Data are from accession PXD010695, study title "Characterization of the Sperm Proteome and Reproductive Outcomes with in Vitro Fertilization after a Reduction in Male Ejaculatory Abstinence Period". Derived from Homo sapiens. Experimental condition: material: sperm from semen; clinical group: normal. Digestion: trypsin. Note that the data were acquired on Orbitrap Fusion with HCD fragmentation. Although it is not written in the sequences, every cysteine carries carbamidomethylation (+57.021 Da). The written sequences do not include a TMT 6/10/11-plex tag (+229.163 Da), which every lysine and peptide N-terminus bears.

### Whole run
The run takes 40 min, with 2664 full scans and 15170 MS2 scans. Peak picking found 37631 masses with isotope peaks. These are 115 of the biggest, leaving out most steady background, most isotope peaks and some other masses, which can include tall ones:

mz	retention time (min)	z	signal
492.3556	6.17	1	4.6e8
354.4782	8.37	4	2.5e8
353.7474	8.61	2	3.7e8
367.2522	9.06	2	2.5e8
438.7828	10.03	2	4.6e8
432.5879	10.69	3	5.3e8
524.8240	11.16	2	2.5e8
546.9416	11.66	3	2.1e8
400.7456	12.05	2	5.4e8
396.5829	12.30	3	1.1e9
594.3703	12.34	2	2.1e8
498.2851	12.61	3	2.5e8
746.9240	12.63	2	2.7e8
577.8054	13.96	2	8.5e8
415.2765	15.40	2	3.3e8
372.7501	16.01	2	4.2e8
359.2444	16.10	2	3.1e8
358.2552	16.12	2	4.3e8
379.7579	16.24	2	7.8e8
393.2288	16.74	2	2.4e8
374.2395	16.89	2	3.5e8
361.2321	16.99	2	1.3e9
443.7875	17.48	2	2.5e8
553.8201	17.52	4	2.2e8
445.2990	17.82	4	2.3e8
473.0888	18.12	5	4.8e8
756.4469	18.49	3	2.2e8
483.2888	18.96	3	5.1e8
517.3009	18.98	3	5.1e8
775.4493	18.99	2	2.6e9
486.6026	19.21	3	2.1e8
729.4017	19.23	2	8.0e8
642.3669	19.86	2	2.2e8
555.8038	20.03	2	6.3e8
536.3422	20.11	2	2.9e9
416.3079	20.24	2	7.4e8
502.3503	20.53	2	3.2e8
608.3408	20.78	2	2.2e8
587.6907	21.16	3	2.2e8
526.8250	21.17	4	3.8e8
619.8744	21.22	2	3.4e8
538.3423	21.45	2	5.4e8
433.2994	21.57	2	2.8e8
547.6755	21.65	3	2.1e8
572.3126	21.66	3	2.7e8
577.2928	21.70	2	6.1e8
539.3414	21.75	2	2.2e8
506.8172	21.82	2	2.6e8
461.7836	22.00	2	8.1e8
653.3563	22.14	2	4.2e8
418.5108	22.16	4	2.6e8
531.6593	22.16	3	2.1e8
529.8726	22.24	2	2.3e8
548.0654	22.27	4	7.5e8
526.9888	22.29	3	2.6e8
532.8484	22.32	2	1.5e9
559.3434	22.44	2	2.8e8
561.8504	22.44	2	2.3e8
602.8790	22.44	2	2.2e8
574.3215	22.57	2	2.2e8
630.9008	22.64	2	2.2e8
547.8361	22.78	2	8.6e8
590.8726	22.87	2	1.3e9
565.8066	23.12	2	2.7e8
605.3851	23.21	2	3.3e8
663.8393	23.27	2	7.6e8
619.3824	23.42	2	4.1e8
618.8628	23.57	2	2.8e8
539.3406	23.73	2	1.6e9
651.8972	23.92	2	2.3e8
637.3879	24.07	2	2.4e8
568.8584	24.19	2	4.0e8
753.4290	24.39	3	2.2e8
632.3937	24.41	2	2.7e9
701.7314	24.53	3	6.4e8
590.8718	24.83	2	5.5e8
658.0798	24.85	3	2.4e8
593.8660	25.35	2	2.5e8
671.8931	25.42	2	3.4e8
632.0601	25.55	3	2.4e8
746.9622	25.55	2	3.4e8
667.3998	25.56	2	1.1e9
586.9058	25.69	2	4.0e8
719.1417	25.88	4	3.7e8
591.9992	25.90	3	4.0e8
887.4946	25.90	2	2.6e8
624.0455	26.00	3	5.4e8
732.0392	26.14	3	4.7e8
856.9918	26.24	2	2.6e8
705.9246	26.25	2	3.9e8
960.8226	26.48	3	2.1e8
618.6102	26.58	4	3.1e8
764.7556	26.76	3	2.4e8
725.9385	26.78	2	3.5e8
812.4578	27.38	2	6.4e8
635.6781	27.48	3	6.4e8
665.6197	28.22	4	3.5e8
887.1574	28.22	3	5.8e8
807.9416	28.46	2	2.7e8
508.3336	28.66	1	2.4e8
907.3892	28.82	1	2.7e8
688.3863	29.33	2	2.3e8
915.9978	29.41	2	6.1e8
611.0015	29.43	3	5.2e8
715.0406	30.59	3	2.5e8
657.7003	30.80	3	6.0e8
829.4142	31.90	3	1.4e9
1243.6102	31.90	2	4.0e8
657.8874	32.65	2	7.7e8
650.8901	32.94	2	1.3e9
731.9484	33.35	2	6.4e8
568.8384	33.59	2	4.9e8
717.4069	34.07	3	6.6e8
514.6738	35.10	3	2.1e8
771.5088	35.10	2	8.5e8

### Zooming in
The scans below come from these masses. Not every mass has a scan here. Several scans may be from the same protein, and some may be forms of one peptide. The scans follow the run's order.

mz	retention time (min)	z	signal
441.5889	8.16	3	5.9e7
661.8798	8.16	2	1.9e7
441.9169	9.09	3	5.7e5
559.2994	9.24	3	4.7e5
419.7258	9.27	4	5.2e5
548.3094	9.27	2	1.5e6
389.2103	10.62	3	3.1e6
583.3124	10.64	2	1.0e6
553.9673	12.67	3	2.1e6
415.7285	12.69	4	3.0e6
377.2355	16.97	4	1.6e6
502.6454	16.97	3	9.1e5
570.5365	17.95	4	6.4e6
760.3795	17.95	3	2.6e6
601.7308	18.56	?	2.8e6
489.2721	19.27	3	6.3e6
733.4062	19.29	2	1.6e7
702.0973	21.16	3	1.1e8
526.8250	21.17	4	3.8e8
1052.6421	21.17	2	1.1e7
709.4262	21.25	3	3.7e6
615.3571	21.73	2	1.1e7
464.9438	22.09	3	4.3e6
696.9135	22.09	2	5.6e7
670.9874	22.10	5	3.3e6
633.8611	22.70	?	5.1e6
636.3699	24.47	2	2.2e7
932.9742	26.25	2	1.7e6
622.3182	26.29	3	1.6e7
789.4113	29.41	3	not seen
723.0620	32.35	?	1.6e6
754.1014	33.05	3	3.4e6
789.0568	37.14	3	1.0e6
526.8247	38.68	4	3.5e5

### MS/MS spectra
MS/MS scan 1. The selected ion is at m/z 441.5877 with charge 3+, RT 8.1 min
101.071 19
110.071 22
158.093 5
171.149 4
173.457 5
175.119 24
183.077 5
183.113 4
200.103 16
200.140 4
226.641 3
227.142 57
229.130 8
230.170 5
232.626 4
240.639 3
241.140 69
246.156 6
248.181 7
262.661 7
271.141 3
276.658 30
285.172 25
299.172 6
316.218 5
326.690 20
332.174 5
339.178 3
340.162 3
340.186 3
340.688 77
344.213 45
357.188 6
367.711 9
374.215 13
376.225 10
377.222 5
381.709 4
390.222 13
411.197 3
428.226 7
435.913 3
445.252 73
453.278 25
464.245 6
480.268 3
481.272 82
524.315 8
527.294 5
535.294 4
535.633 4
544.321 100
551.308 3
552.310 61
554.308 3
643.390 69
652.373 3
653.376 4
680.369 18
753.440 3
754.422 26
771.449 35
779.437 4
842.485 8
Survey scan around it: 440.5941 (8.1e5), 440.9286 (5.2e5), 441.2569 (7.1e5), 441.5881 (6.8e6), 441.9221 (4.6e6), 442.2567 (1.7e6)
ID: NHAQVVAQAR
Confidence: 99%
Source protein: Phosphoglycerate kinase 2 (PGK2, P07205)
Fragment matches: 101.07 [immonium Q], 110.07 [immonium H], 158.09 [y1-NH3], 175.12 [y1], 200.10 [internal AQ], 229.13 [y2-NH3], 230.17 [intact tag], 232.63 [b2-NH3²⁺], 241.14 [b2²⁺], 246.16 [y2], 271.14 [internal AQA], 276.66 [b3²⁺], 299.17 [internal AQV], 316.22 [a1], 332.17 [b4-NH3²⁺], 340.69 [b4²⁺], 344.21 [b1], 357.19 [y3-NH3], 374.22 [y3], 381.71 [b5-NH3²⁺], 390.22 [b5²⁺], 428.23 [y4-NH3], 435.91 [precursor-NH3³⁺], 445.25 [y4], 453.28 [a2], 464.25 [b2-NH3], 481.27 [b2], 524.32 [a3], 527.29 [y5-NH3], 544.32 [y5], 552.31 [b3], 643.39 [y6], 652.37 [a4], 680.37 [b4], 754.42 [y7-NH3], 771.45 [y7], 779.44 [b5], 842.49 [y8]

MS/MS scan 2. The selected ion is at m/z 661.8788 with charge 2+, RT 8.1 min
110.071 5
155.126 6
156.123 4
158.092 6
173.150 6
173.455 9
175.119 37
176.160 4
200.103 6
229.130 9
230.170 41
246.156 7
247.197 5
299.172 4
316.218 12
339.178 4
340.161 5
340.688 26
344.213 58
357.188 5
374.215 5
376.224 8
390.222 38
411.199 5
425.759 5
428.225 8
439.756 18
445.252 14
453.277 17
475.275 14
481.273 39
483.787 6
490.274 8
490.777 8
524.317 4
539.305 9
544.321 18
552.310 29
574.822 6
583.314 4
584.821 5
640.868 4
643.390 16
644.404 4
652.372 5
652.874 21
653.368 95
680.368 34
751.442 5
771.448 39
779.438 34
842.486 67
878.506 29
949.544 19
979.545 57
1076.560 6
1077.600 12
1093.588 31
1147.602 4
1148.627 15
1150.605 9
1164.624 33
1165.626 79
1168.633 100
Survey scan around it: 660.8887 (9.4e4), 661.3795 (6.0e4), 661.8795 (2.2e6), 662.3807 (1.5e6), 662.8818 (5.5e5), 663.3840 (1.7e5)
Same neutral mass as scan 1, in a different charge state and at about the same time. Shared peaks include scan 1's y1, y2, y3, y4, y5, y6, y7 and y8.
ID: NHAQVVAQAR
Confidence: 99%
Source protein: Phosphoglycerate kinase 2 (PGK2, P07205)
Fragment matches: 110.07 [immonium H], 158.09 [y1-NH3], 175.12 [y1], 200.10 [internal AQ], 229.13 [y2-NH3], 230.17 [intact tag], 246.16 [y2], 299.17 [internal AQV], 316.22 [a1], 344.21 [b1], 357.19 [y3-NH3], 374.22 [y3], 390.22 [b5²⁺], 428.23 [y4-NH3], 439.76 [b6²⁺], 445.25 [y4], 453.28 [a2], 475.28 [b7²⁺], 481.27 [b2], 490.27 [y9²⁺], 490.78 [y9²⁺ M+1], 524.32 [a3], 539.31 [b8²⁺], 544.32 [y5], 552.31 [b3], 574.82 [b9²⁺], 643.39 [y6], 652.37 [a4], 652.87 [precursor-H2O²⁺], 653.37 [precursor-NH3²⁺], 680.37 [b4], 751.44 [a5], 771.45 [y7], 779.44 [b5], 842.49 [y8], 878.51 [b6], 949.54 [b7], 979.55 [y9], 1077.60 [b8]

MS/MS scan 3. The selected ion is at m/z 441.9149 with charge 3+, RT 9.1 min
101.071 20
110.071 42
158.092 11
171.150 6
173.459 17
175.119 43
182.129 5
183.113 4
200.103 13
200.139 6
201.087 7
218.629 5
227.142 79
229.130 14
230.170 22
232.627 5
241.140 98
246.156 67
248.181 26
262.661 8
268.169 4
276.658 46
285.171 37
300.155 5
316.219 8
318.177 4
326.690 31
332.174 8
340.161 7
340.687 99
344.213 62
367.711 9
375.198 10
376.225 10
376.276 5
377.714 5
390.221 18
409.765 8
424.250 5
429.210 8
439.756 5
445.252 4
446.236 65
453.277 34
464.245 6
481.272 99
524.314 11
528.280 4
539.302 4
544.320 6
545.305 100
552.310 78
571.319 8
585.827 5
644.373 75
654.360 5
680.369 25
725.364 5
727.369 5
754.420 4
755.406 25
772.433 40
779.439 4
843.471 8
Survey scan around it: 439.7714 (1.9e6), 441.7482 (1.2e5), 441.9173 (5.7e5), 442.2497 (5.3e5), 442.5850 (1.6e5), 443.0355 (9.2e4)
Relative to scan 2, this peptide measures about 0.98 Da heavier. Shared peaks include that scan's b2, b3, b4, b5, b5²⁺, b6²⁺, y1 and y2. Moved by the same mass: scan 2's y3 to 375.20, y4 to 446.24, y5 to 545.31, y6 to 644.37, y7 to 772.43.
ID: NHAQVVAQ[+0.9840]AR
Confidence: 99%
Source protein: Phosphoglycerate kinase 2 (PGK2, P07205)
Fragment matches: 101.07 [immonium Q], 110.07 [immonium H], 158.09 [y1-NH3], 175.12 [y1], 200.10 [internal AQ], 201.09 [internal AQ[+0.9840]], 229.13 [y2-NH3], 230.17 [intact tag], 232.63 [b2-NH3²⁺], 241.14 [b2²⁺], 246.16 [y2], 276.66 [b3²⁺], 300.16 [internal VAQ[+0.9840]], 316.22 [a1], 332.17 [b4-NH3²⁺], 340.69 [b4²⁺], 344.21 [b1], 375.20 [y3], 390.22 [b5²⁺], 429.21 [y4-NH3], 439.76 [b6²⁺], 446.24 [y4], 453.28 [a2], 464.25 [b2-NH3], 481.27 [b2], 524.31 [a3], 528.28 [y5-NH3], 545.31 [y5], 552.31 [b3], 644.37 [y6], 680.37 [b4], 755.41 [y7-NH3], 772.43 [y7], 779.44 [b5], 843.47 [y8]

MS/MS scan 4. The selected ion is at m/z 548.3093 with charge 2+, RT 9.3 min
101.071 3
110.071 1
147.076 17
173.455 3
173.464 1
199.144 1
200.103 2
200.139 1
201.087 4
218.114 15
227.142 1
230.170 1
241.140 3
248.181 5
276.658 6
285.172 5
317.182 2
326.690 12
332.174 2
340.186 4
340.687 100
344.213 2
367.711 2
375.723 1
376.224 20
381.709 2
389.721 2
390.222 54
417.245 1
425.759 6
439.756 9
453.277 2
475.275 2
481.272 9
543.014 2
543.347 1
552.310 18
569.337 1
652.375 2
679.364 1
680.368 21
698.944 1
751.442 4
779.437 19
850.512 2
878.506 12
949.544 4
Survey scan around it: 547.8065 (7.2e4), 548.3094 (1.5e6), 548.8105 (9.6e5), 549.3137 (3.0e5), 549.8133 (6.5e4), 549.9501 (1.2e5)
Relative to scan 1, this peptide measures about 227.14 Da lighter. The peaks in common include that scan's b1, b2, b3, b4, b4²⁺, b5 and b5²⁺. Shifted by that mass: that scan's y3 to 147.08 (y1 here), y4 to 218.11 (y2 here), y5 to 317.18 (y3 here).
ID: NHAQVVAQ
Confidence: 99%
Source protein: Phosphoglycerate kinase 2 (PGK2, P07205)
Fragment matches: 101.07 [immonium Q], 110.07 [immonium H], 147.08 [y1], 199.14 [internal VV], 200.10 [y2-H2O], 201.09 [y2-NH3], 218.11 [y2], 230.17 [intact tag], 317.18 [y3], 332.17 [b4-NH3²⁺], 340.69 [b4²⁺], 344.21 [b1], 381.71 [b5-NH3²⁺], 390.22 [b5²⁺], 439.76 [b6²⁺], 453.28 [a2], 475.28 [b7²⁺], 481.27 [b2], 552.31 [b3], 652.38 [a4], 680.37 [b4], 751.44 [a5], 779.44 [b5], 850.51 [a6], 878.51 [b6], 949.54 [b7]

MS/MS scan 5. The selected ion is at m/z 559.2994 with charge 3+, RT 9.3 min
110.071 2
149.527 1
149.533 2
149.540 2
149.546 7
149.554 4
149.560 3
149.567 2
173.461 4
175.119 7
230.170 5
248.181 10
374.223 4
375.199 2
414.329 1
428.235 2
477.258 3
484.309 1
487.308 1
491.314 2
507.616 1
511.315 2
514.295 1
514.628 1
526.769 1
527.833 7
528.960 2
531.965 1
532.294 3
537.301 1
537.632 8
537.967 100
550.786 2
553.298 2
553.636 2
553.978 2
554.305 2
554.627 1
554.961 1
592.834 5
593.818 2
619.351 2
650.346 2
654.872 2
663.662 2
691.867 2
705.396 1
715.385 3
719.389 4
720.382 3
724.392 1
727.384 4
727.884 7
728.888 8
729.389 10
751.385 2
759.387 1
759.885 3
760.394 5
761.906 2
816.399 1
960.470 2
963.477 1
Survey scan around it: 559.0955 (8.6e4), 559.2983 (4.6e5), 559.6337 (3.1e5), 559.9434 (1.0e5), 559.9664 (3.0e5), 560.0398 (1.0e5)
ID: M[+15.9949]DKVHSEAER
Confidence: 90%
Source protein: Outer dynein arm-docking complex subunit 1 (ODAD1, Q96M63)
Fragment matches: 110.07 [immonium H], 175.12 [y1], 230.17 [intact tag], 375.20 [y3], 428.24 [b2-CH4SO], 537.97 [precursor-CH4SO³⁺], 553.30 [precursor-H2O³⁺], 553.64 [precursor-H2O³⁺ M+1], 592.83 [y8²⁺], 650.35 [y9²⁺], 751.39 [b9²⁺]

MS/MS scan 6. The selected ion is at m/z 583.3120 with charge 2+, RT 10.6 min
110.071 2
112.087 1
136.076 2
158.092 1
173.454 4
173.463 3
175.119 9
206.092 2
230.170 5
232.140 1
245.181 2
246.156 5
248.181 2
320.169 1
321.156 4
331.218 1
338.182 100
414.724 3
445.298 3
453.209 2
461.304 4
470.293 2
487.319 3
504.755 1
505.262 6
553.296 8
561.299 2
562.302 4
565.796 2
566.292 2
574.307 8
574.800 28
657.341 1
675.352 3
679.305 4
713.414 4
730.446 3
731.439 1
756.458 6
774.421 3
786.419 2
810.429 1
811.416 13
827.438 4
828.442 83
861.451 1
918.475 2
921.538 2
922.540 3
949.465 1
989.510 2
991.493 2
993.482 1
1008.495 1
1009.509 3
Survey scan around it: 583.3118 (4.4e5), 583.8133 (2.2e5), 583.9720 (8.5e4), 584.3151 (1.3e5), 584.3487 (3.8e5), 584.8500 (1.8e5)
ID: TRPEDYR
Confidence: 95%
Source protein: Conserved oligomeric Golgi complex subunit 7 (COG7, P83436)
Fragment matches: 112.09 [immonium R-NH3], 136.08 [immonium Y], 158.09 [y1-NH3], 175.12 [y1], 230.17 [intact tag], 320.17 [y2-H2O], 321.16 [y2-NH3], 331.22 [b1], 338.18 [y2], 414.72 [b5²⁺], 453.21 [y3], 470.29 [b2-NH3], 487.32 [b2], 574.31 [precursor-H2O²⁺], 574.80 [precursor-NH3²⁺], 679.31 [y5], 713.41 [b4], 810.43 [b5-H2O], 811.42 [b5-NH3], 828.44 [b5]

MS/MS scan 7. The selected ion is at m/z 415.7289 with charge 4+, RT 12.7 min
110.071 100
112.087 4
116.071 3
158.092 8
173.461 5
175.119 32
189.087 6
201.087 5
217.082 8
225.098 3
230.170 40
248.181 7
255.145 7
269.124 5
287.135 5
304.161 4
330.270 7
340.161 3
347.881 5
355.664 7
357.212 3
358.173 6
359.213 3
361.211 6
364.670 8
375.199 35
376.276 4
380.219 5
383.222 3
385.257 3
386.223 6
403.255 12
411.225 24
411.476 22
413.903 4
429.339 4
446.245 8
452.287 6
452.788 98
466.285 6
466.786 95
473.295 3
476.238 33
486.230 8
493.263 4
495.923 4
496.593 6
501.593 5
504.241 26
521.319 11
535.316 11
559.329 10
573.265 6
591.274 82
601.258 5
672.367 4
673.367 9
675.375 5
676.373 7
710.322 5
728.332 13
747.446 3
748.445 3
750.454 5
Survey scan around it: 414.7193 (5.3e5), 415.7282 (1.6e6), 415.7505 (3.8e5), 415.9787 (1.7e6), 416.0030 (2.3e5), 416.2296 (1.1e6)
ID: MDKVHSEAER
Confidence: 99%
Source protein: Outer dynein arm-docking complex subunit 1 (ODAD1, Q96M63)
Fragment matches: 110.07 [immonium H], 112.09 [immonium R-NH3], 158.09 [y1-NH3], 175.12 [y1], 189.09 [internal SE-CO], 201.09 [internal EA], 217.08 [internal SE], 225.10 [internal HS], 230.17 [intact tag], 287.14 [y2-NH3], 304.16 [y2], 355.66 [y6-H2O²⁺], 357.21 [b5³⁺], 358.17 [y3-NH3], 361.21 [b1], 364.67 [y6²⁺], 375.20 [y3], 386.22 [b6³⁺], 411.23 [precursor-H2O⁴⁺], 411.48 [precursor-NH3⁴⁺], 466.79 [b4²⁺], 473.30 [internal DK], 476.24 [b2], 486.23 [y4-H2O], 504.24 [y4], 535.32 [b5²⁺], 573.27 [y5-H2O], 591.27 [y5], 710.32 [y6-H2O], 728.33 [y6]

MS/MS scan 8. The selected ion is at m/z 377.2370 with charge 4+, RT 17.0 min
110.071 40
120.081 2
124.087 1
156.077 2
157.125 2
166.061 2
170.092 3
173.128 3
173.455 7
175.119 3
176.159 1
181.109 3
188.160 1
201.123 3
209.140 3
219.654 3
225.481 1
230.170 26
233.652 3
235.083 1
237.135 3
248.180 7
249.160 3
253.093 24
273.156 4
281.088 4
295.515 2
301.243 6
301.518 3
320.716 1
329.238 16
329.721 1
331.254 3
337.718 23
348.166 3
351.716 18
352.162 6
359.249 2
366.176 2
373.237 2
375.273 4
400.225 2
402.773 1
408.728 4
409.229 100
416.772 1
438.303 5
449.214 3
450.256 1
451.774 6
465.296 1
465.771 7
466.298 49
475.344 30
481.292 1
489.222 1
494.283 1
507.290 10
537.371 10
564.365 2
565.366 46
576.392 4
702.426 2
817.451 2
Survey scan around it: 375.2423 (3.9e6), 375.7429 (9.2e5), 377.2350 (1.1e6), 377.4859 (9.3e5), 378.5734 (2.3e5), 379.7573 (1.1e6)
ID: VHVHDLTVK
Confidence: 99%
Source protein: WD and tetratricopeptide repeats protein 1 (WDTC1, Q8N5D0)
Fragment matches: 110.07 [immonium H], 173.13 [internal TV-CO], 201.12 [internal TV], 209.14 [internal HV-CO], 230.17 [intact tag], 233.65 [b2²⁺], 237.14 [internal HV], 253.09 [internal HD], 273.16 [b5³⁺], 301.24 [a1], 329.24 [b1], 351.72 [b4²⁺], 352.16 [internal VHD], 359.25 [y1-NH3], 366.18 [internal HDL], 400.23 [b5-H2O²⁺], 409.23 [b5²⁺], 438.30 [a2], 465.77 [b6²⁺], 466.30 [b2], 475.34 [y2], 489.22 [internal HVHD], 507.29 [b7-H2O²⁺], 537.37 [a3], 565.37 [b3], 576.39 [y3], 702.43 [b4], 817.45 [b5]

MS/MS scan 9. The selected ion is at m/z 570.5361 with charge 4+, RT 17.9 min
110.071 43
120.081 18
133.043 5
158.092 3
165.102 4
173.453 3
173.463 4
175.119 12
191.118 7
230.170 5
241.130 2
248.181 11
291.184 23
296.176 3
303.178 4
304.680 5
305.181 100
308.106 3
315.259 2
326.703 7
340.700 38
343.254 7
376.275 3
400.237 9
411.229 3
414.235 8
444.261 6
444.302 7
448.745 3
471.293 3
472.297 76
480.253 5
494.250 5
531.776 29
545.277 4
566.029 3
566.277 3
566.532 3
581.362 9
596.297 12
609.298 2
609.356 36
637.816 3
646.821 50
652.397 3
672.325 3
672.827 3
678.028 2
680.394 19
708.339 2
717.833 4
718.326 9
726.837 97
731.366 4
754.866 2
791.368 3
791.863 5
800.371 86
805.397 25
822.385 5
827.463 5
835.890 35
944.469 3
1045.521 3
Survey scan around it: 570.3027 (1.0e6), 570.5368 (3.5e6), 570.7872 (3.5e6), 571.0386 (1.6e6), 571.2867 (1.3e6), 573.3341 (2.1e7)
ID: LEHAFCTETRPYNQGAR
Confidence: 99%
Source protein: Methylthioribose-1-phosphate isomerase (MRI1, Q9BV20)
Fragment matches: 110.07 [immonium H], 120.08 [immonium F], 133.04 [immonium C(cam)], 158.09 [y1-NH3], 175.12 [y1], 230.17 [intact tag], 296.18 [b3-H2O²⁺], 303.18 [y3], 305.18 [b3²⁺], 308.11 [internal FC], 315.26 [a1], 340.70 [b4²⁺], 343.25 [b1], 414.24 [b5²⁺], 444.30 [a2], 472.30 [b2], 494.25 [b6²⁺], 531.78 [y9²⁺], 545.28 [y5], 566.03 [precursor-H2O⁴⁺], 566.28 [precursor-NH3⁴⁺], 566.53 [precursor-NH3⁴⁺ M+1], 581.36 [a3], 596.30 [y10²⁺], 609.30 [b8²⁺], 609.36 [b3], 637.82 [y11-H2O²⁺], 646.82 [y11²⁺], 652.40 [a4], 680.39 [b4], 708.34 [y6], 717.83 [y12-H2O²⁺], 718.33 [y12-NH3²⁺], 726.84 [y12²⁺], 791.37 [y13-H2O²⁺], 791.86 [y13-NH3²⁺], 800.37 [y13²⁺], 805.40 [y7], 827.46 [b5], 835.89 [y14²⁺], 944.47 [y8-NH3], 1045.52 [y9-NH3]

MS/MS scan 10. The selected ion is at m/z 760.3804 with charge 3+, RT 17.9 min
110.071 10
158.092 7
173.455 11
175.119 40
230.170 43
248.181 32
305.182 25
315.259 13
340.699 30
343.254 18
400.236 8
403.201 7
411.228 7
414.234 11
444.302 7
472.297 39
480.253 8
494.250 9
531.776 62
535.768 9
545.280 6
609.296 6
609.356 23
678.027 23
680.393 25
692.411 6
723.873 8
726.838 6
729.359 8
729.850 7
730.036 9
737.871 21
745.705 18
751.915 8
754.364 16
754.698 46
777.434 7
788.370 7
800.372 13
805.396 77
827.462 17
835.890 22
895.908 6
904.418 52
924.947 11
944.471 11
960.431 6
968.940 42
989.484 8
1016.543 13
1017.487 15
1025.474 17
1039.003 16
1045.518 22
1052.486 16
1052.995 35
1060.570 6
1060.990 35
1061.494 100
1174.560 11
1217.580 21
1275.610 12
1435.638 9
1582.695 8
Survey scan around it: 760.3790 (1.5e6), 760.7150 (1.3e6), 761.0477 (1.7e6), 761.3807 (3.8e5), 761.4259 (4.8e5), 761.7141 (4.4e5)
The same neutral mass as scan 9, in a different charge state and at about the same time. Shared peaks include scan 9's b8²⁺, y1, y5, y7, y9²⁺, y12²⁺, y13²⁺ and y14²⁺.
ID: LEHAFCTETRPYNQGAR
Confidence: 99%
Source protein: Methylthioribose-1-phosphate isomerase (MRI1, Q9BV20)
Fragment matches: 110.07 [immonium H], 158.09 [y1-NH3], 175.12 [y1], 230.17 [intact tag], 305.18 [b3²⁺], 315.26 [a1], 340.70 [b4²⁺], 343.25 [b1], 403.20 [y7²⁺], 414.23 [b5²⁺], 444.30 [a2], 472.30 [b2], 494.25 [b6²⁺], 531.78 [y9²⁺], 535.77 [b7-H2O²⁺], 545.28 [y5], 609.30 [b8²⁺], 609.36 [b3], 680.39 [b4], 726.84 [y12²⁺], 729.36 [b10-NH3²⁺], 737.87 [b10²⁺], 754.70 [precursor-NH3³⁺], 788.37 [y7-NH3], 800.37 [y13²⁺], 805.40 [y7], 827.46 [b5], 835.89 [y14²⁺], 895.91 [y15-NH3²⁺], 904.42 [y15²⁺], 924.95 [b13²⁺], 944.47 [y8-NH3], 960.43 [y16-NH3²⁺], 968.94 [y16²⁺], 1017.49 [b15²⁺], 1045.52 [y9-NH3], 1174.56 [y10-NH3], 1217.58 [b8], 1275.61 [y11-NH3], 1435.64 [y12-NH3], 1582.70 [y13-NH3]

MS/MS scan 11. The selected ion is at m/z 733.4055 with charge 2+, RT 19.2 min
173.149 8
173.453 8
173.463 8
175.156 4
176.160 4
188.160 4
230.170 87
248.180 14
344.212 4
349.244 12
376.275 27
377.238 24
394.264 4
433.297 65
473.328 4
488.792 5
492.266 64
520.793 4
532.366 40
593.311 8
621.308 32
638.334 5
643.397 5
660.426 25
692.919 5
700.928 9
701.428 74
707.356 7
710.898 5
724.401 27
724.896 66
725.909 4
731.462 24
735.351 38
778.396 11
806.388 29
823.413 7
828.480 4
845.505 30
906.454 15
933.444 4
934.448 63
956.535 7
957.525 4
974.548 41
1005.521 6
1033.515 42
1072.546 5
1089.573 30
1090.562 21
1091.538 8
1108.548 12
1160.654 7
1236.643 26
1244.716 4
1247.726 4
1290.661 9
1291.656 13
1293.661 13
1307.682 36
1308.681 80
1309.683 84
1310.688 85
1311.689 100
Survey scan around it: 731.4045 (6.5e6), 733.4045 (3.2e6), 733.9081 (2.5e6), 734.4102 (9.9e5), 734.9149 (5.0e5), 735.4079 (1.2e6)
ID: FDENAQVGK
Confidence: 99%
Source protein: Phosphoglycerate kinase 2 (PGK2, P07205)
Fragment matches: 230.17 [intact tag], 349.24 [a1], 376.28 [y1], 377.24 [b1], 433.30 [y2], 492.27 [b2], 532.37 [y3], 593.31 [a3], 621.31 [b3], 643.40 [y4-NH3], 660.43 [y4], 707.36 [a4], 724.40 [precursor-H2O²⁺], 724.90 [precursor-NH3²⁺], 731.46 [y5], 735.35 [b4], 778.40 [a5], 806.39 [b5], 828.48 [y6-NH3], 845.51 [y6], 906.45 [a6], 934.45 [b6], 956.54 [y7-H2O], 957.53 [y7-NH3], 974.55 [y7], 1005.52 [a7], 1033.52 [b7], 1089.57 [y8]

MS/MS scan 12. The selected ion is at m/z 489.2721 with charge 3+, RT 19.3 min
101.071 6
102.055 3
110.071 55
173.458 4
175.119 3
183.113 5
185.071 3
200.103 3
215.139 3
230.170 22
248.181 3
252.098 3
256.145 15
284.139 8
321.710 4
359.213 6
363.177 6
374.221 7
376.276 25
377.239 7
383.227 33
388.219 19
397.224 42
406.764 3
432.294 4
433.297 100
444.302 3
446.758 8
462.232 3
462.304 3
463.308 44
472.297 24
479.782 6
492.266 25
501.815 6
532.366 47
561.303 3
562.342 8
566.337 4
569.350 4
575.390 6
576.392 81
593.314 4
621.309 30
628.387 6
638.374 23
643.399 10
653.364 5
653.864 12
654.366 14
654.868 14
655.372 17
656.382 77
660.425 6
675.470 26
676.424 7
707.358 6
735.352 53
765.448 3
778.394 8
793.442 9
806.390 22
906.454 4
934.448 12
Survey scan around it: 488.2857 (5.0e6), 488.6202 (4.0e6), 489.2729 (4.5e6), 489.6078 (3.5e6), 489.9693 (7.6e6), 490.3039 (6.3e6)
Same neutral mass as scan 11, in a different charge state and at about the same time. Recurring here: that scan's b3, b4, b5, b6, y1, y2, y3 and y4.
ID: FDENAQVGK
Confidence: 99%
Source protein: Phosphoglycerate kinase 2 (PGK2, P07205)
Fragment matches: 101.07 [immonium Q], 102.06 [immonium E], 230.17 [intact tag], 376.28 [y1], 377.24 [b1], 433.30 [y2], 492.27 [b2], 532.37 [y3], 593.31 [a3], 621.31 [b3], 643.40 [y4-NH3], 660.43 [y4], 707.36 [a4], 735.35 [b4], 778.39 [a5], 806.39 [b5], 906.45 [a6], 934.45 [b6]
Likely also present: EIPSHVLSK [z=3] - 463.31 [y2], 472.30 [b2], 569.35 [b3], 576.39 [y3], 656.38 [b4], 793.44 [b5]

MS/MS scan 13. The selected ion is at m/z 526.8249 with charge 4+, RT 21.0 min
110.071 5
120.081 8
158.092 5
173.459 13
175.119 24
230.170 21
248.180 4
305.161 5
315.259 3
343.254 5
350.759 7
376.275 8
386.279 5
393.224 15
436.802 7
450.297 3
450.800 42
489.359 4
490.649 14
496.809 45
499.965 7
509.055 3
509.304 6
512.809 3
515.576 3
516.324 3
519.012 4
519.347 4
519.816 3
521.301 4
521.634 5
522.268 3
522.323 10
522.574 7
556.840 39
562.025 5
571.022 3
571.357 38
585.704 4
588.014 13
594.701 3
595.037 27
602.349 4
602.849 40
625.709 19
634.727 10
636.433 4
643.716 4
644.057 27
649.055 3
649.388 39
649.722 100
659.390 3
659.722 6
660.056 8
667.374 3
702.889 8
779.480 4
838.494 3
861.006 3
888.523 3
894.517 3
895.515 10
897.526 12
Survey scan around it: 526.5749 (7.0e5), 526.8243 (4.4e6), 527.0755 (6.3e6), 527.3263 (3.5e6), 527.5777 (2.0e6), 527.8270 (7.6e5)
ID: IKAEPDKIEAFR
Confidence: 99%
Source protein: Phosphoglycerate kinase 2 (PGK2, P07205)
Fragment matches: 120.08 [immonium F], 158.09 [y1-NH3], 175.12 [y1], 230.17 [intact tag], 305.16 [y2-NH3], 315.26 [a1], 343.25 [b1], 350.76 [b2²⁺], 386.28 [b3²⁺], 393.22 [y3], 450.80 [b4²⁺], 490.65 [b7³⁺], 496.81 [y6²⁺], 522.27 [y4], 522.32 [precursor-H2O⁴⁺], 522.57 [precursor-H2O⁴⁺ M+1], 556.84 [b6²⁺], 571.36 [b9³⁺], 588.01 [y11³⁺], 595.04 [b10³⁺], 602.85 [y8²⁺], 644.06 [b11³⁺], 667.37 [y9²⁺], 702.89 [y10²⁺]

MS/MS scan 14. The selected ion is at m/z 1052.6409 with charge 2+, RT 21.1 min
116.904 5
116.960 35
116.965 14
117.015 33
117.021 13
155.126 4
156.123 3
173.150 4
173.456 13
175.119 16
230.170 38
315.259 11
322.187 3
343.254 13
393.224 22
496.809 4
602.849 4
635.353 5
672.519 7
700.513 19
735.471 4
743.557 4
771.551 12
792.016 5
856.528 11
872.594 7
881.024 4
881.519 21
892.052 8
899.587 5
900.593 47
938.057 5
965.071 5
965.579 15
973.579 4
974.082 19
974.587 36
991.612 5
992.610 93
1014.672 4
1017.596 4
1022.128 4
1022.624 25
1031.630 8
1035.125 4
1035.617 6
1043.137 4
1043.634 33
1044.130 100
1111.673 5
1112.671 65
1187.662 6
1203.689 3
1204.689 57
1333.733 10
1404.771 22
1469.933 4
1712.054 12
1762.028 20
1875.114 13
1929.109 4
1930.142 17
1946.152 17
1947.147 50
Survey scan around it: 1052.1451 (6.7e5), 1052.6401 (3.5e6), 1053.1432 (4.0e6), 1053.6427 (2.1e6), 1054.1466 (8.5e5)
The same neutral mass as scan 13, in a different charge state and at about the same time. The peaks in common include that scan's b1, y1, y3, y6²⁺ and y8²⁺.
ID: IKAEPDKIEAFR
Confidence: 99%
Source protein: Phosphoglycerate kinase 2 (PGK2, P07205)
Fragment matches: 175.12 [y1], 230.17 [intact tag], 315.26 [a1], 322.19 [y2], 343.25 [b1], 393.22 [y3], 496.81 [y6²⁺], 602.85 [y8²⁺], 635.35 [y5], 672.52 [a2], 700.51 [b2], 735.47 [b7²⁺], 743.56 [a3], 771.55 [b3], 792.02 [b8²⁺], 856.53 [b9²⁺], 872.59 [a4], 881.52 [y11²⁺], 892.05 [b10²⁺], 900.59 [b4], 965.58 [b11²⁺], 992.61 [y6], 1043.63 [precursor-H2O²⁺], 1044.13 [precursor-NH3²⁺], 1112.67 [b6], 1187.66 [y8-NH3], 1204.69 [y8], 1333.73 [y9], 1404.77 [y10], 1469.93 [b7], 1712.05 [b9], 1762.03 [y11]

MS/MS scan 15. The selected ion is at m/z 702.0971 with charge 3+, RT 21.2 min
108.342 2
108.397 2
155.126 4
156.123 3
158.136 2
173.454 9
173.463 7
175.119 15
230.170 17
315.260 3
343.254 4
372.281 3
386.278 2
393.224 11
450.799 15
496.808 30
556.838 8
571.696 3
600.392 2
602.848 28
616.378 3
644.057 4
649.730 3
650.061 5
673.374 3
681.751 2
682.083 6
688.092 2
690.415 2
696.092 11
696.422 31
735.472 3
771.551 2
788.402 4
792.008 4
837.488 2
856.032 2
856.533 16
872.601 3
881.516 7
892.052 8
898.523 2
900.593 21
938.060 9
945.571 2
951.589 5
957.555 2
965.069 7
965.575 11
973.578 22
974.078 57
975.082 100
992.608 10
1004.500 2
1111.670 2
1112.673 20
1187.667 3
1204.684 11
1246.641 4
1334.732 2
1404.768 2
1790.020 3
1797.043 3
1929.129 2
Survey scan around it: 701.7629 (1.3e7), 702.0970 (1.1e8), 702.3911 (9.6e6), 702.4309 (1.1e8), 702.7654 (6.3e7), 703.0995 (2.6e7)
Same neutral mass as scan 13, in a different charge state and at about the same time. Shared peaks include that scan's b1, b3²⁺, b4²⁺, b6²⁺, y1, y3, y6²⁺ and y8²⁺.
ID: IKAEPDKIEAFR
Confidence: 99%
Source protein: Phosphoglycerate kinase 2 (PGK2, P07205)
Fragment matches: 175.12 [y1], 230.17 [intact tag], 315.26 [a1], 343.25 [b1], 386.28 [b3²⁺], 393.22 [y3], 450.80 [b4²⁺], 496.81 [y6²⁺], 556.84 [b6²⁺], 600.39 [internal KIE], 602.85 [y8²⁺], 696.09 [precursor-H2O³⁺], 696.42 [precursor-NH3³⁺], 735.47 [b7²⁺], 771.55 [b3], 792.01 [b8²⁺], 856.53 [b9²⁺], 872.60 [a4], 881.52 [y11²⁺], 892.05 [b10²⁺], 900.59 [b4], 992.61 [y6], 1112.67 [b6], 1187.67 [y8-NH3], 1204.68 [y8], 1404.77 [y10]
Likely also present: GLGTDDNTLIR [z=2] - 616.38 [y5], 673.37 [b5], 788.40 [b6], 1004.50 [y9]

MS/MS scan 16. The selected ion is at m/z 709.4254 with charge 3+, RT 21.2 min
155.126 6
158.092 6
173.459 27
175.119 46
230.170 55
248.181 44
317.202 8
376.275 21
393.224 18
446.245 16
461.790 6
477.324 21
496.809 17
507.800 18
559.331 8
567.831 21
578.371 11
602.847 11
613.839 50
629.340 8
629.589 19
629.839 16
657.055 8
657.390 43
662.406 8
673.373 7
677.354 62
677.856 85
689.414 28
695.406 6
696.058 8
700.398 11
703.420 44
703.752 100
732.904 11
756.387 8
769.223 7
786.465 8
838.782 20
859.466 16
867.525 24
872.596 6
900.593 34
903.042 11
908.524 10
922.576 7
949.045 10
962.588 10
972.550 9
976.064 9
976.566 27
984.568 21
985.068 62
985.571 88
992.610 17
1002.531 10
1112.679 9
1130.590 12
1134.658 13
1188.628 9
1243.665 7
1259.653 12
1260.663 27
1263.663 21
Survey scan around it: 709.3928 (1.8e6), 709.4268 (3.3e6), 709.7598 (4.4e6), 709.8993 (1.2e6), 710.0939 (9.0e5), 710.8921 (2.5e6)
ID: IKAEPDKIEAFR and a sodium ion in place of a proton (+21.982 Da), position not fixed by the fragments
Confidence: 40%
Source protein: Phosphoglycerate kinase 2 (PGK2, P07205), if the peptide is right
Fragment matches: 158.09 [y1-NH3], 175.12 [y1], 230.17 [intact tag], 393.22 [y3], 461.79 [b4²⁺], 496.81 [y6²⁺], 567.83 [b6²⁺], 602.85 [y8²⁺], 703.42 [precursor-H2O³⁺], 703.75 [precursor-NH3³⁺], 867.53 [b9²⁺], 903.04 [b10²⁺], 922.58 [b4], 992.61 [y6], 1134.66 [b6]

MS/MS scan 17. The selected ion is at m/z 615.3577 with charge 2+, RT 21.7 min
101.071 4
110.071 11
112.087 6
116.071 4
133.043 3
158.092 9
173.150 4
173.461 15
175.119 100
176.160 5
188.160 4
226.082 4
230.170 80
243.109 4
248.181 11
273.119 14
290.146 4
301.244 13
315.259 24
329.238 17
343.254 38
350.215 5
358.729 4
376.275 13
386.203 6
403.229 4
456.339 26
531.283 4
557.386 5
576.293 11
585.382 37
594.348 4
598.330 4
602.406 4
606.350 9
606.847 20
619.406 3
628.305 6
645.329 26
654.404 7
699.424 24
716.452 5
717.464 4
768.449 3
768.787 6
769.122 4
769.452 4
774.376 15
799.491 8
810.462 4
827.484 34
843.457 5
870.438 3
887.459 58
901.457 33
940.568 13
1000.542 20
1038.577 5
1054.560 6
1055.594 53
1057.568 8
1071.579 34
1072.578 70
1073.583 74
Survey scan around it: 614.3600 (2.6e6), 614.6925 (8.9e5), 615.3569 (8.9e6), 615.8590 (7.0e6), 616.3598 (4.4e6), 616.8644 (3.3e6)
ID: ILENQLDR
Confidence: 99%
Source protein: Outer dynein arm-docking complex subunit 1 (ODAD1, Q96M63)
Fragment matches: 101.07 [immonium Q], 112.09 [immonium R-NH3], 158.09 [y1-NH3], 175.12 [y1], 230.17 [intact tag], 243.11 [internal NQ], 273.12 [y2-NH3], 290.15 [y2], 315.26 [a1], 343.25 [b1], 386.20 [y3-NH3], 403.23 [y3], 456.34 [b2], 531.28 [y4], 557.39 [a3], 585.38 [b3], 606.35 [precursor-H2O²⁺], 606.85 [precursor-NH3²⁺], 628.31 [y5-NH3], 645.33 [y5], 699.42 [b4], 774.38 [y6], 799.49 [a5], 810.46 [b5-NH3], 827.48 [b5], 870.44 [y7-NH3], 887.46 [y7], 940.57 [b6], 1038.58 [b7-NH3], 1055.59 [b7]

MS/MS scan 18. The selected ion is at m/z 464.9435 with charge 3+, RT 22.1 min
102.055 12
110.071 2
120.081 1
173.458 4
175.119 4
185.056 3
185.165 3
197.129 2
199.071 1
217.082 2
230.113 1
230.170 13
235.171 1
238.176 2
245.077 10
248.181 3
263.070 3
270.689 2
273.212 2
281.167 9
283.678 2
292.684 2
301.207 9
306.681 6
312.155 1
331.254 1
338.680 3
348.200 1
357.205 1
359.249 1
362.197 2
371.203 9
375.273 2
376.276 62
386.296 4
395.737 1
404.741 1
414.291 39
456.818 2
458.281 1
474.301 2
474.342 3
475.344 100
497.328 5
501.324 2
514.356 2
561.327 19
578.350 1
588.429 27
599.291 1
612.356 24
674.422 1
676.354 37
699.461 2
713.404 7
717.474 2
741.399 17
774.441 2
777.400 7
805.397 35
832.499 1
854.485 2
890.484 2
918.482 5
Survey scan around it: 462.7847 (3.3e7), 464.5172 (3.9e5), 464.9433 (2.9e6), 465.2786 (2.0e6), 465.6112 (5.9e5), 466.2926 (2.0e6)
ID: ALM[+15.9949]DEIVK
Confidence: 99%
Source protein: Phosphoglycerate kinase 2 (PGK2, P07205)
Fragment matches: 102.06 [immonium E], 217.08 [internal DE-CO], 230.17 [intact tag], 238.18 [y2²⁺], 245.08 [internal DE], 263.07 [internal M[+15.9949]D], 273.21 [a1], 301.21 [b1], 359.25 [y1-NH3], 376.28 [y1], 386.30 [a2], 414.29 [b2], 475.34 [y2], 497.33 [b3-CH4SO], 561.33 [b3], 588.43 [y3], 612.36 [b4-CH4SO], 676.35 [b4], 699.46 [y4-H2O], 717.47 [y4], 741.40 [b5-CH4SO], 777.40 [a5], 805.40 [b5], 832.50 [y5], 854.49 [b6-CH4SO], 890.48 [a6], 918.48 [b6]

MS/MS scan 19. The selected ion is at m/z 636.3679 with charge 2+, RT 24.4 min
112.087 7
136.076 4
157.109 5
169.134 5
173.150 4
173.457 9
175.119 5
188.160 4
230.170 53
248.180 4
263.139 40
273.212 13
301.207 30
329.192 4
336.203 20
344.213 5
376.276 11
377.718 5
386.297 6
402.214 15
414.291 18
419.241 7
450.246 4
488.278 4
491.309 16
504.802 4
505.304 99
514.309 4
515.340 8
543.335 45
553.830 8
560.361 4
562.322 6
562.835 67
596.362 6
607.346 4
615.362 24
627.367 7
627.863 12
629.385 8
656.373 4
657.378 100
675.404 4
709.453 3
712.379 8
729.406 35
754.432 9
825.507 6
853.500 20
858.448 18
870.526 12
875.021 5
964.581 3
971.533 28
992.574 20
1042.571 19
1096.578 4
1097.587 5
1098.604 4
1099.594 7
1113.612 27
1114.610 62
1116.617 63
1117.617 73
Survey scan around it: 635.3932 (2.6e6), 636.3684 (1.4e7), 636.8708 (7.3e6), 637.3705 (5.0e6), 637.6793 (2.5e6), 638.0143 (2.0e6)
ID: ALENPVRPF
Confidence: 99%
Source protein: Phosphoglycerate kinase 2 (PGK2, P07205)
Fragment matches: 112.09 [immonium R-NH3], 230.17 [intact tag], 263.14 [y2], 273.21 [a1], 301.21 [b1], 386.30 [a2], 402.21 [y3-NH3], 414.29 [b2], 419.24 [y3], 505.30 [b7²⁺], 515.34 [a3], 543.34 [b3], 553.83 [b8²⁺], 615.36 [y5], 627.37 [precursor-H2O²⁺], 627.86 [precursor-NH3²⁺], 629.39 [a4], 657.38 [b4], 712.38 [y6-NH3], 729.41 [y6], 754.43 [b5], 825.51 [a6], 853.50 [b6], 858.45 [y7], 971.53 [y8], 992.57 [b7-NH3]

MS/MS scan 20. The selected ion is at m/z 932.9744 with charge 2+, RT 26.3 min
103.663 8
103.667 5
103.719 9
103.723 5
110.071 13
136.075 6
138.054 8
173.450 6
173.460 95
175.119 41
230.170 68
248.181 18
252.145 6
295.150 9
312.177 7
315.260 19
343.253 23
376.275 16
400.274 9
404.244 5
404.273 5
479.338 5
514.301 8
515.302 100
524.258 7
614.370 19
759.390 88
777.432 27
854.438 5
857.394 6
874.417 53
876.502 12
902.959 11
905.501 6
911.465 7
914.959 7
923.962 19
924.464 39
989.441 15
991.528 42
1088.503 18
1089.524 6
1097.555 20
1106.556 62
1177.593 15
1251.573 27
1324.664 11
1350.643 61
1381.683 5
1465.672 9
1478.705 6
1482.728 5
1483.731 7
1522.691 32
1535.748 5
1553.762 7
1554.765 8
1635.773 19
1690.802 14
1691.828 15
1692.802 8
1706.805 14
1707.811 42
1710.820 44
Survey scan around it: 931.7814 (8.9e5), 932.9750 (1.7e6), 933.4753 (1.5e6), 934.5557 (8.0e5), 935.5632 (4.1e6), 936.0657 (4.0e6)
ID: LGDVYVN[+0.9840]DAFGTAHR
Confidence: 99%
Source protein: Phosphoglycerate kinase 2 (PGK2, P07205) (or a close relative)
Fragment matches: 110.07 [immonium H], 136.08 [immonium Y], 175.12 [y1], 230.17 [intact tag], 295.15 [y2-NH3], 312.18 [y2], 315.26 [a1], 343.25 [b1], 400.27 [b2], 515.30 [b3], 524.26 [y5-NH3], 614.37 [b4], 759.39 [y7], 777.43 [b5], 857.39 [y8-NH3], 874.42 [y8], 876.50 [b6], 923.96 [precursor-H2O²⁺], 924.46 [precursor-NH3²⁺], 989.44 [y9], 991.53 [b7], 1088.50 [y10], 1089.52 [b8-NH3], 1106.56 [b8], 1177.59 [b9], 1251.57 [y11], 1324.66 [b10], 1350.64 [y12], 1381.68 [b11], 1465.67 [y13], 1482.73 [b12], 1483.73 [b12 M+1], 1522.69 [y14], 1535.75 [b13-H2O], 1553.76 [b13], 1554.77 [b13 M+1]

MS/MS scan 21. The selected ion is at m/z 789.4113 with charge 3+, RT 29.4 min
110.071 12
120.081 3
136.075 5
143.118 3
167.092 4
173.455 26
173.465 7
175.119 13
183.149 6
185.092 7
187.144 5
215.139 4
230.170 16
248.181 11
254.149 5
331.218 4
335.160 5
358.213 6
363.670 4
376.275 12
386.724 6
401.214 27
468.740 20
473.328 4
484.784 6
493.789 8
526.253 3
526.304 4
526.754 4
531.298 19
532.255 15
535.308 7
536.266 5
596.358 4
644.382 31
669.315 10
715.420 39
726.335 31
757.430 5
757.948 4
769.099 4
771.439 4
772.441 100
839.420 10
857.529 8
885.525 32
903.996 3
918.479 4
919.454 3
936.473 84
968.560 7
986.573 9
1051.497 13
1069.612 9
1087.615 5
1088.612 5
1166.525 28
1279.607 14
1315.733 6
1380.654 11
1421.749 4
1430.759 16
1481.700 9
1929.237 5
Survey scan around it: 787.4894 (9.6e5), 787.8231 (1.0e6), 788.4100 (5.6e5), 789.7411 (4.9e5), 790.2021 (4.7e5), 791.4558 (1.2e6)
ID: TAELAGITTLDDPLGHMPER
Confidence: 99%
Source protein: Myeloid differentiation primary response protein MyD88 (MYD88, Q99836)
Fragment matches: 110.07 [immonium H], 175.12 [y1], 187.14 [internal IT-CO], 215.14 [internal IT], 230.17 [intact tag], 331.22 [b1], 335.16 [y5²⁺], 363.67 [y6²⁺], 401.21 [y3], 468.74 [y8²⁺], 526.25 [y9²⁺], 526.75 [y9²⁺ M+1], 531.30 [b3], 532.26 [y4], 536.27 [internal PLGHM], 644.38 [b4], 669.32 [y5], 715.42 [b5], 726.34 [y6], 772.44 [b6], 839.42 [y7], 857.53 [a7], 885.53 [b7], 919.45 [y8-NH3], 936.47 [y8], 968.56 [b8-H2O], 986.57 [b8], 1051.50 [y9], 1069.61 [b9-H2O], 1087.62 [b9], 1088.61 [b9 M+1], 1166.53 [y10], 1279.61 [y11], 1315.73 [b11], 1380.65 [y12], 1430.76 [b12], 1481.70 [y13]

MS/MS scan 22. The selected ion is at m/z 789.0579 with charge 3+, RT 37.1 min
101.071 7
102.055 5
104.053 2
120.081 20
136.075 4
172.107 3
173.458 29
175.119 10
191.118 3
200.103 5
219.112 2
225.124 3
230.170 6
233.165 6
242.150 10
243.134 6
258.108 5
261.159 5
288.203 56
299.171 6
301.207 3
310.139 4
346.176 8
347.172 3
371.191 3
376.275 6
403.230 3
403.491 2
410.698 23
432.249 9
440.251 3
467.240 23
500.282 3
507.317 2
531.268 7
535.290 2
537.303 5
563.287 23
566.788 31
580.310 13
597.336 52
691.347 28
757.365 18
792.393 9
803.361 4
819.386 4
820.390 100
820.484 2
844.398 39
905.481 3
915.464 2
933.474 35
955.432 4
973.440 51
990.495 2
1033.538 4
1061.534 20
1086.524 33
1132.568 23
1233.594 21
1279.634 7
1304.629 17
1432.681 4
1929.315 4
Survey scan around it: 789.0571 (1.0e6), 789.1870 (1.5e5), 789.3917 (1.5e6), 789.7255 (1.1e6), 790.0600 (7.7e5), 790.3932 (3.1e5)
ID: AMMQELQAFLESCPPDLR
Confidence: 99%
Source protein: AP-1 complex subunit gamma-like 2 (AP1G2, O75843)
Fragment matches: 101.07 [immonium Q], 102.06 [immonium E], 104.05 [immonium M], 120.08 [immonium F], 172.11 [internal QA-CO], 175.12 [y1], 191.12 [internal AF-CO], 200.10 [internal QA], 219.11 [internal AF], 225.12 [internal EL-H2O], 230.17 [intact tag], 233.17 [internal FL-CO], 242.15 [internal LQ], 243.13 [internal EL], 258.11 [internal QE], 261.16 [internal FL], 288.20 [y2], 299.17 [y5²⁺], 301.21 [b1], 310.14 [internal PPD], 347.17 [internal QAF], 371.19 [internal QEL], 403.23 [y3], 432.25 [b2], 500.28 [y4], 535.29 [a3], 563.29 [b3], 580.31 [y5-NH3], 597.34 [y5], 691.35 [b4], 757.37 [y6], 792.39 [a5], 803.36 [b5-NH3], 820.39 [b5], 844.40 [y7], 905.48 [a6], 915.46 [b6-H2O], 933.47 [b6], 955.43 [y8-H2O], 973.44 [y8], 1033.54 [a7], 1061.53 [b7], 1086.52 [y9], 1132.57 [b8], 1233.59 [y10], 1279.63 [b9], 1304.63 [y11], 1432.68 [y12]

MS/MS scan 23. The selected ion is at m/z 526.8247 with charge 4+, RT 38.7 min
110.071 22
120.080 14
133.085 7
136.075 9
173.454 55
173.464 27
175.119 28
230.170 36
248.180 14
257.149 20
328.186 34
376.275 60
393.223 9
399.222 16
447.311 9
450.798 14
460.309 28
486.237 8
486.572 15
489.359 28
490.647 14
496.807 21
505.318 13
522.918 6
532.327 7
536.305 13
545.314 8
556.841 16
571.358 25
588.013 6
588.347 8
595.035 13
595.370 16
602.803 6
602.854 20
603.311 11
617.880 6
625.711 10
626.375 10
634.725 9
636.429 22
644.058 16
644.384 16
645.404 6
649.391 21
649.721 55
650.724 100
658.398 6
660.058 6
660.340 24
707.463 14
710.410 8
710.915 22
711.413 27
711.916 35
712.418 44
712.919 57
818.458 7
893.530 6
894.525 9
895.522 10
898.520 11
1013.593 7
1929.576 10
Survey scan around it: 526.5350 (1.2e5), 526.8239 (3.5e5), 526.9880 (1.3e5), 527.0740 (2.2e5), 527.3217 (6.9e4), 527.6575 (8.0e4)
Same neutral mass as scan 15, in a different charge state, but 18 min later. The peaks in common include scan 15's b4²⁺, b6²⁺, y1, y3 and y6²⁺.
ID: IKAEPDKIEAFR
Confidence: 95%
Source protein: Phosphoglycerate kinase 2 (PGK2, P07205)
Fragment matches: 120.08 [immonium F], 175.12 [y1], 230.17 [intact tag], 393.22 [y3], 450.80 [b4²⁺], 490.65 [b7³⁺], 496.81 [y6²⁺], 545.31 [y7-H2O²⁺], 556.84 [b6²⁺], 571.36 [b9³⁺], 588.01 [y11³⁺], 588.35 [y11³⁺ M+1], 595.04 [b10³⁺], 595.37 [b10³⁺ M+1], 644.06 [b11³⁺]

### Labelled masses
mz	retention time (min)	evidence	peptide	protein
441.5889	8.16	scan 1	NHAQVVAQAR	PGK2
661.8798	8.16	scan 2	NHAQVVAQAR	PGK2
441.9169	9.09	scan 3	NHAQVVAQ[+0.9840]AR	PGK2
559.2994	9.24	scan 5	M[+15.9949]DKVHSEAER	ODAD1
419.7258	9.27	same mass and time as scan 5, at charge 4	M[+15.9949]DKVHSEAER	ODAD1
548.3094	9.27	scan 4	NHAQVVAQ	PGK2
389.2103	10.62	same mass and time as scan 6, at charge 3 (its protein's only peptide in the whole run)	TRPEDYR	COG7 (rests on one peptide)
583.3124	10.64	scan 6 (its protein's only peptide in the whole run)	TRPEDYR	COG7 (rests on one peptide)
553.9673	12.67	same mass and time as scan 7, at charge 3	MDKVHSEAER	ODAD1
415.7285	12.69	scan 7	MDKVHSEAER	ODAD1
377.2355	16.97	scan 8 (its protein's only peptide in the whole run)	VHVHDLTVK	WDTC1 (rests on one peptide)
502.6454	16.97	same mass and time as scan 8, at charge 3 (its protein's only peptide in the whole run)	VHVHDLTVK	WDTC1 (rests on one peptide)
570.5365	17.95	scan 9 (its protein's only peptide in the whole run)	LEHAFCTETRPYNQGAR	MRI1 (rests on one peptide)
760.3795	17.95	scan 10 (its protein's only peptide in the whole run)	LEHAFCTETRPYNQGAR	MRI1 (rests on one peptide)
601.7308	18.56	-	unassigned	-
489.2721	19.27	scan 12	FDENAQVGK	PGK2
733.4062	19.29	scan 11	FDENAQVGK	PGK2
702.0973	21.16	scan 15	IKAEPDKIEAFR	PGK2
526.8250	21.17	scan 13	IKAEPDKIEAFR	PGK2
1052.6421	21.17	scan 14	IKAEPDKIEAFR	PGK2
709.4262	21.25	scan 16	IKAEPDKIEAFR with a sodium ion in place of a proton (+21.982 Da) (unlocalised) (only a guess)	PGK2, if the peptide is right
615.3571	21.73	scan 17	ILENQLDR	ODAD1
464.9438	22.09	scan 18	ALM[+15.9949]DEIVK	PGK2
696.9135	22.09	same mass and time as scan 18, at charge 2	ALM[+15.9949]DEIVK	PGK2
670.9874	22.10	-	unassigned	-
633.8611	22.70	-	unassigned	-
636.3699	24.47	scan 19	ALENPVRPF	PGK2
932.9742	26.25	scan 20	LGDVYVN[+0.9840]DAFGTAHR	PGK2 (or a close relative)
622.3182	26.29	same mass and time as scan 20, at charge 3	LGDVYVN[+0.9840]DAFGTAHR	PGK2 (or a close relative)
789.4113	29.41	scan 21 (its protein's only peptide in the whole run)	TAELAGITTLDDPLGHMPER	MYD88 (rests on one peptide)
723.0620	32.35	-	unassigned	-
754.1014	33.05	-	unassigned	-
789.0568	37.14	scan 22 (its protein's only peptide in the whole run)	AMMQELQAFLESCPPDLR	AP1G2 (rests on one peptide)
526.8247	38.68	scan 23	IKAEPDKIEAFR	PGK2

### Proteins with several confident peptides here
- Scans 1, 2, 3, 4, 11, 12, 13, 14, 15, 18, 19, 20 and 23: 7 peptides of Phosphoglycerate kinase 2 (PGK2, P07205). These scans cover residues 140-151, 157-171, 200-208, 292-300, 323-332 and 354-361 of its 417 residues. 1 of the peptides could also come from a close relative. Scan 16 may belong here too.
- Scans 5, 7 and 17: 2 peptides of Outer dynein arm-docking complex subunit 1 (ODAD1, Q96M63). These scans cover residues 117-124 and 350-359 of its 670 residues.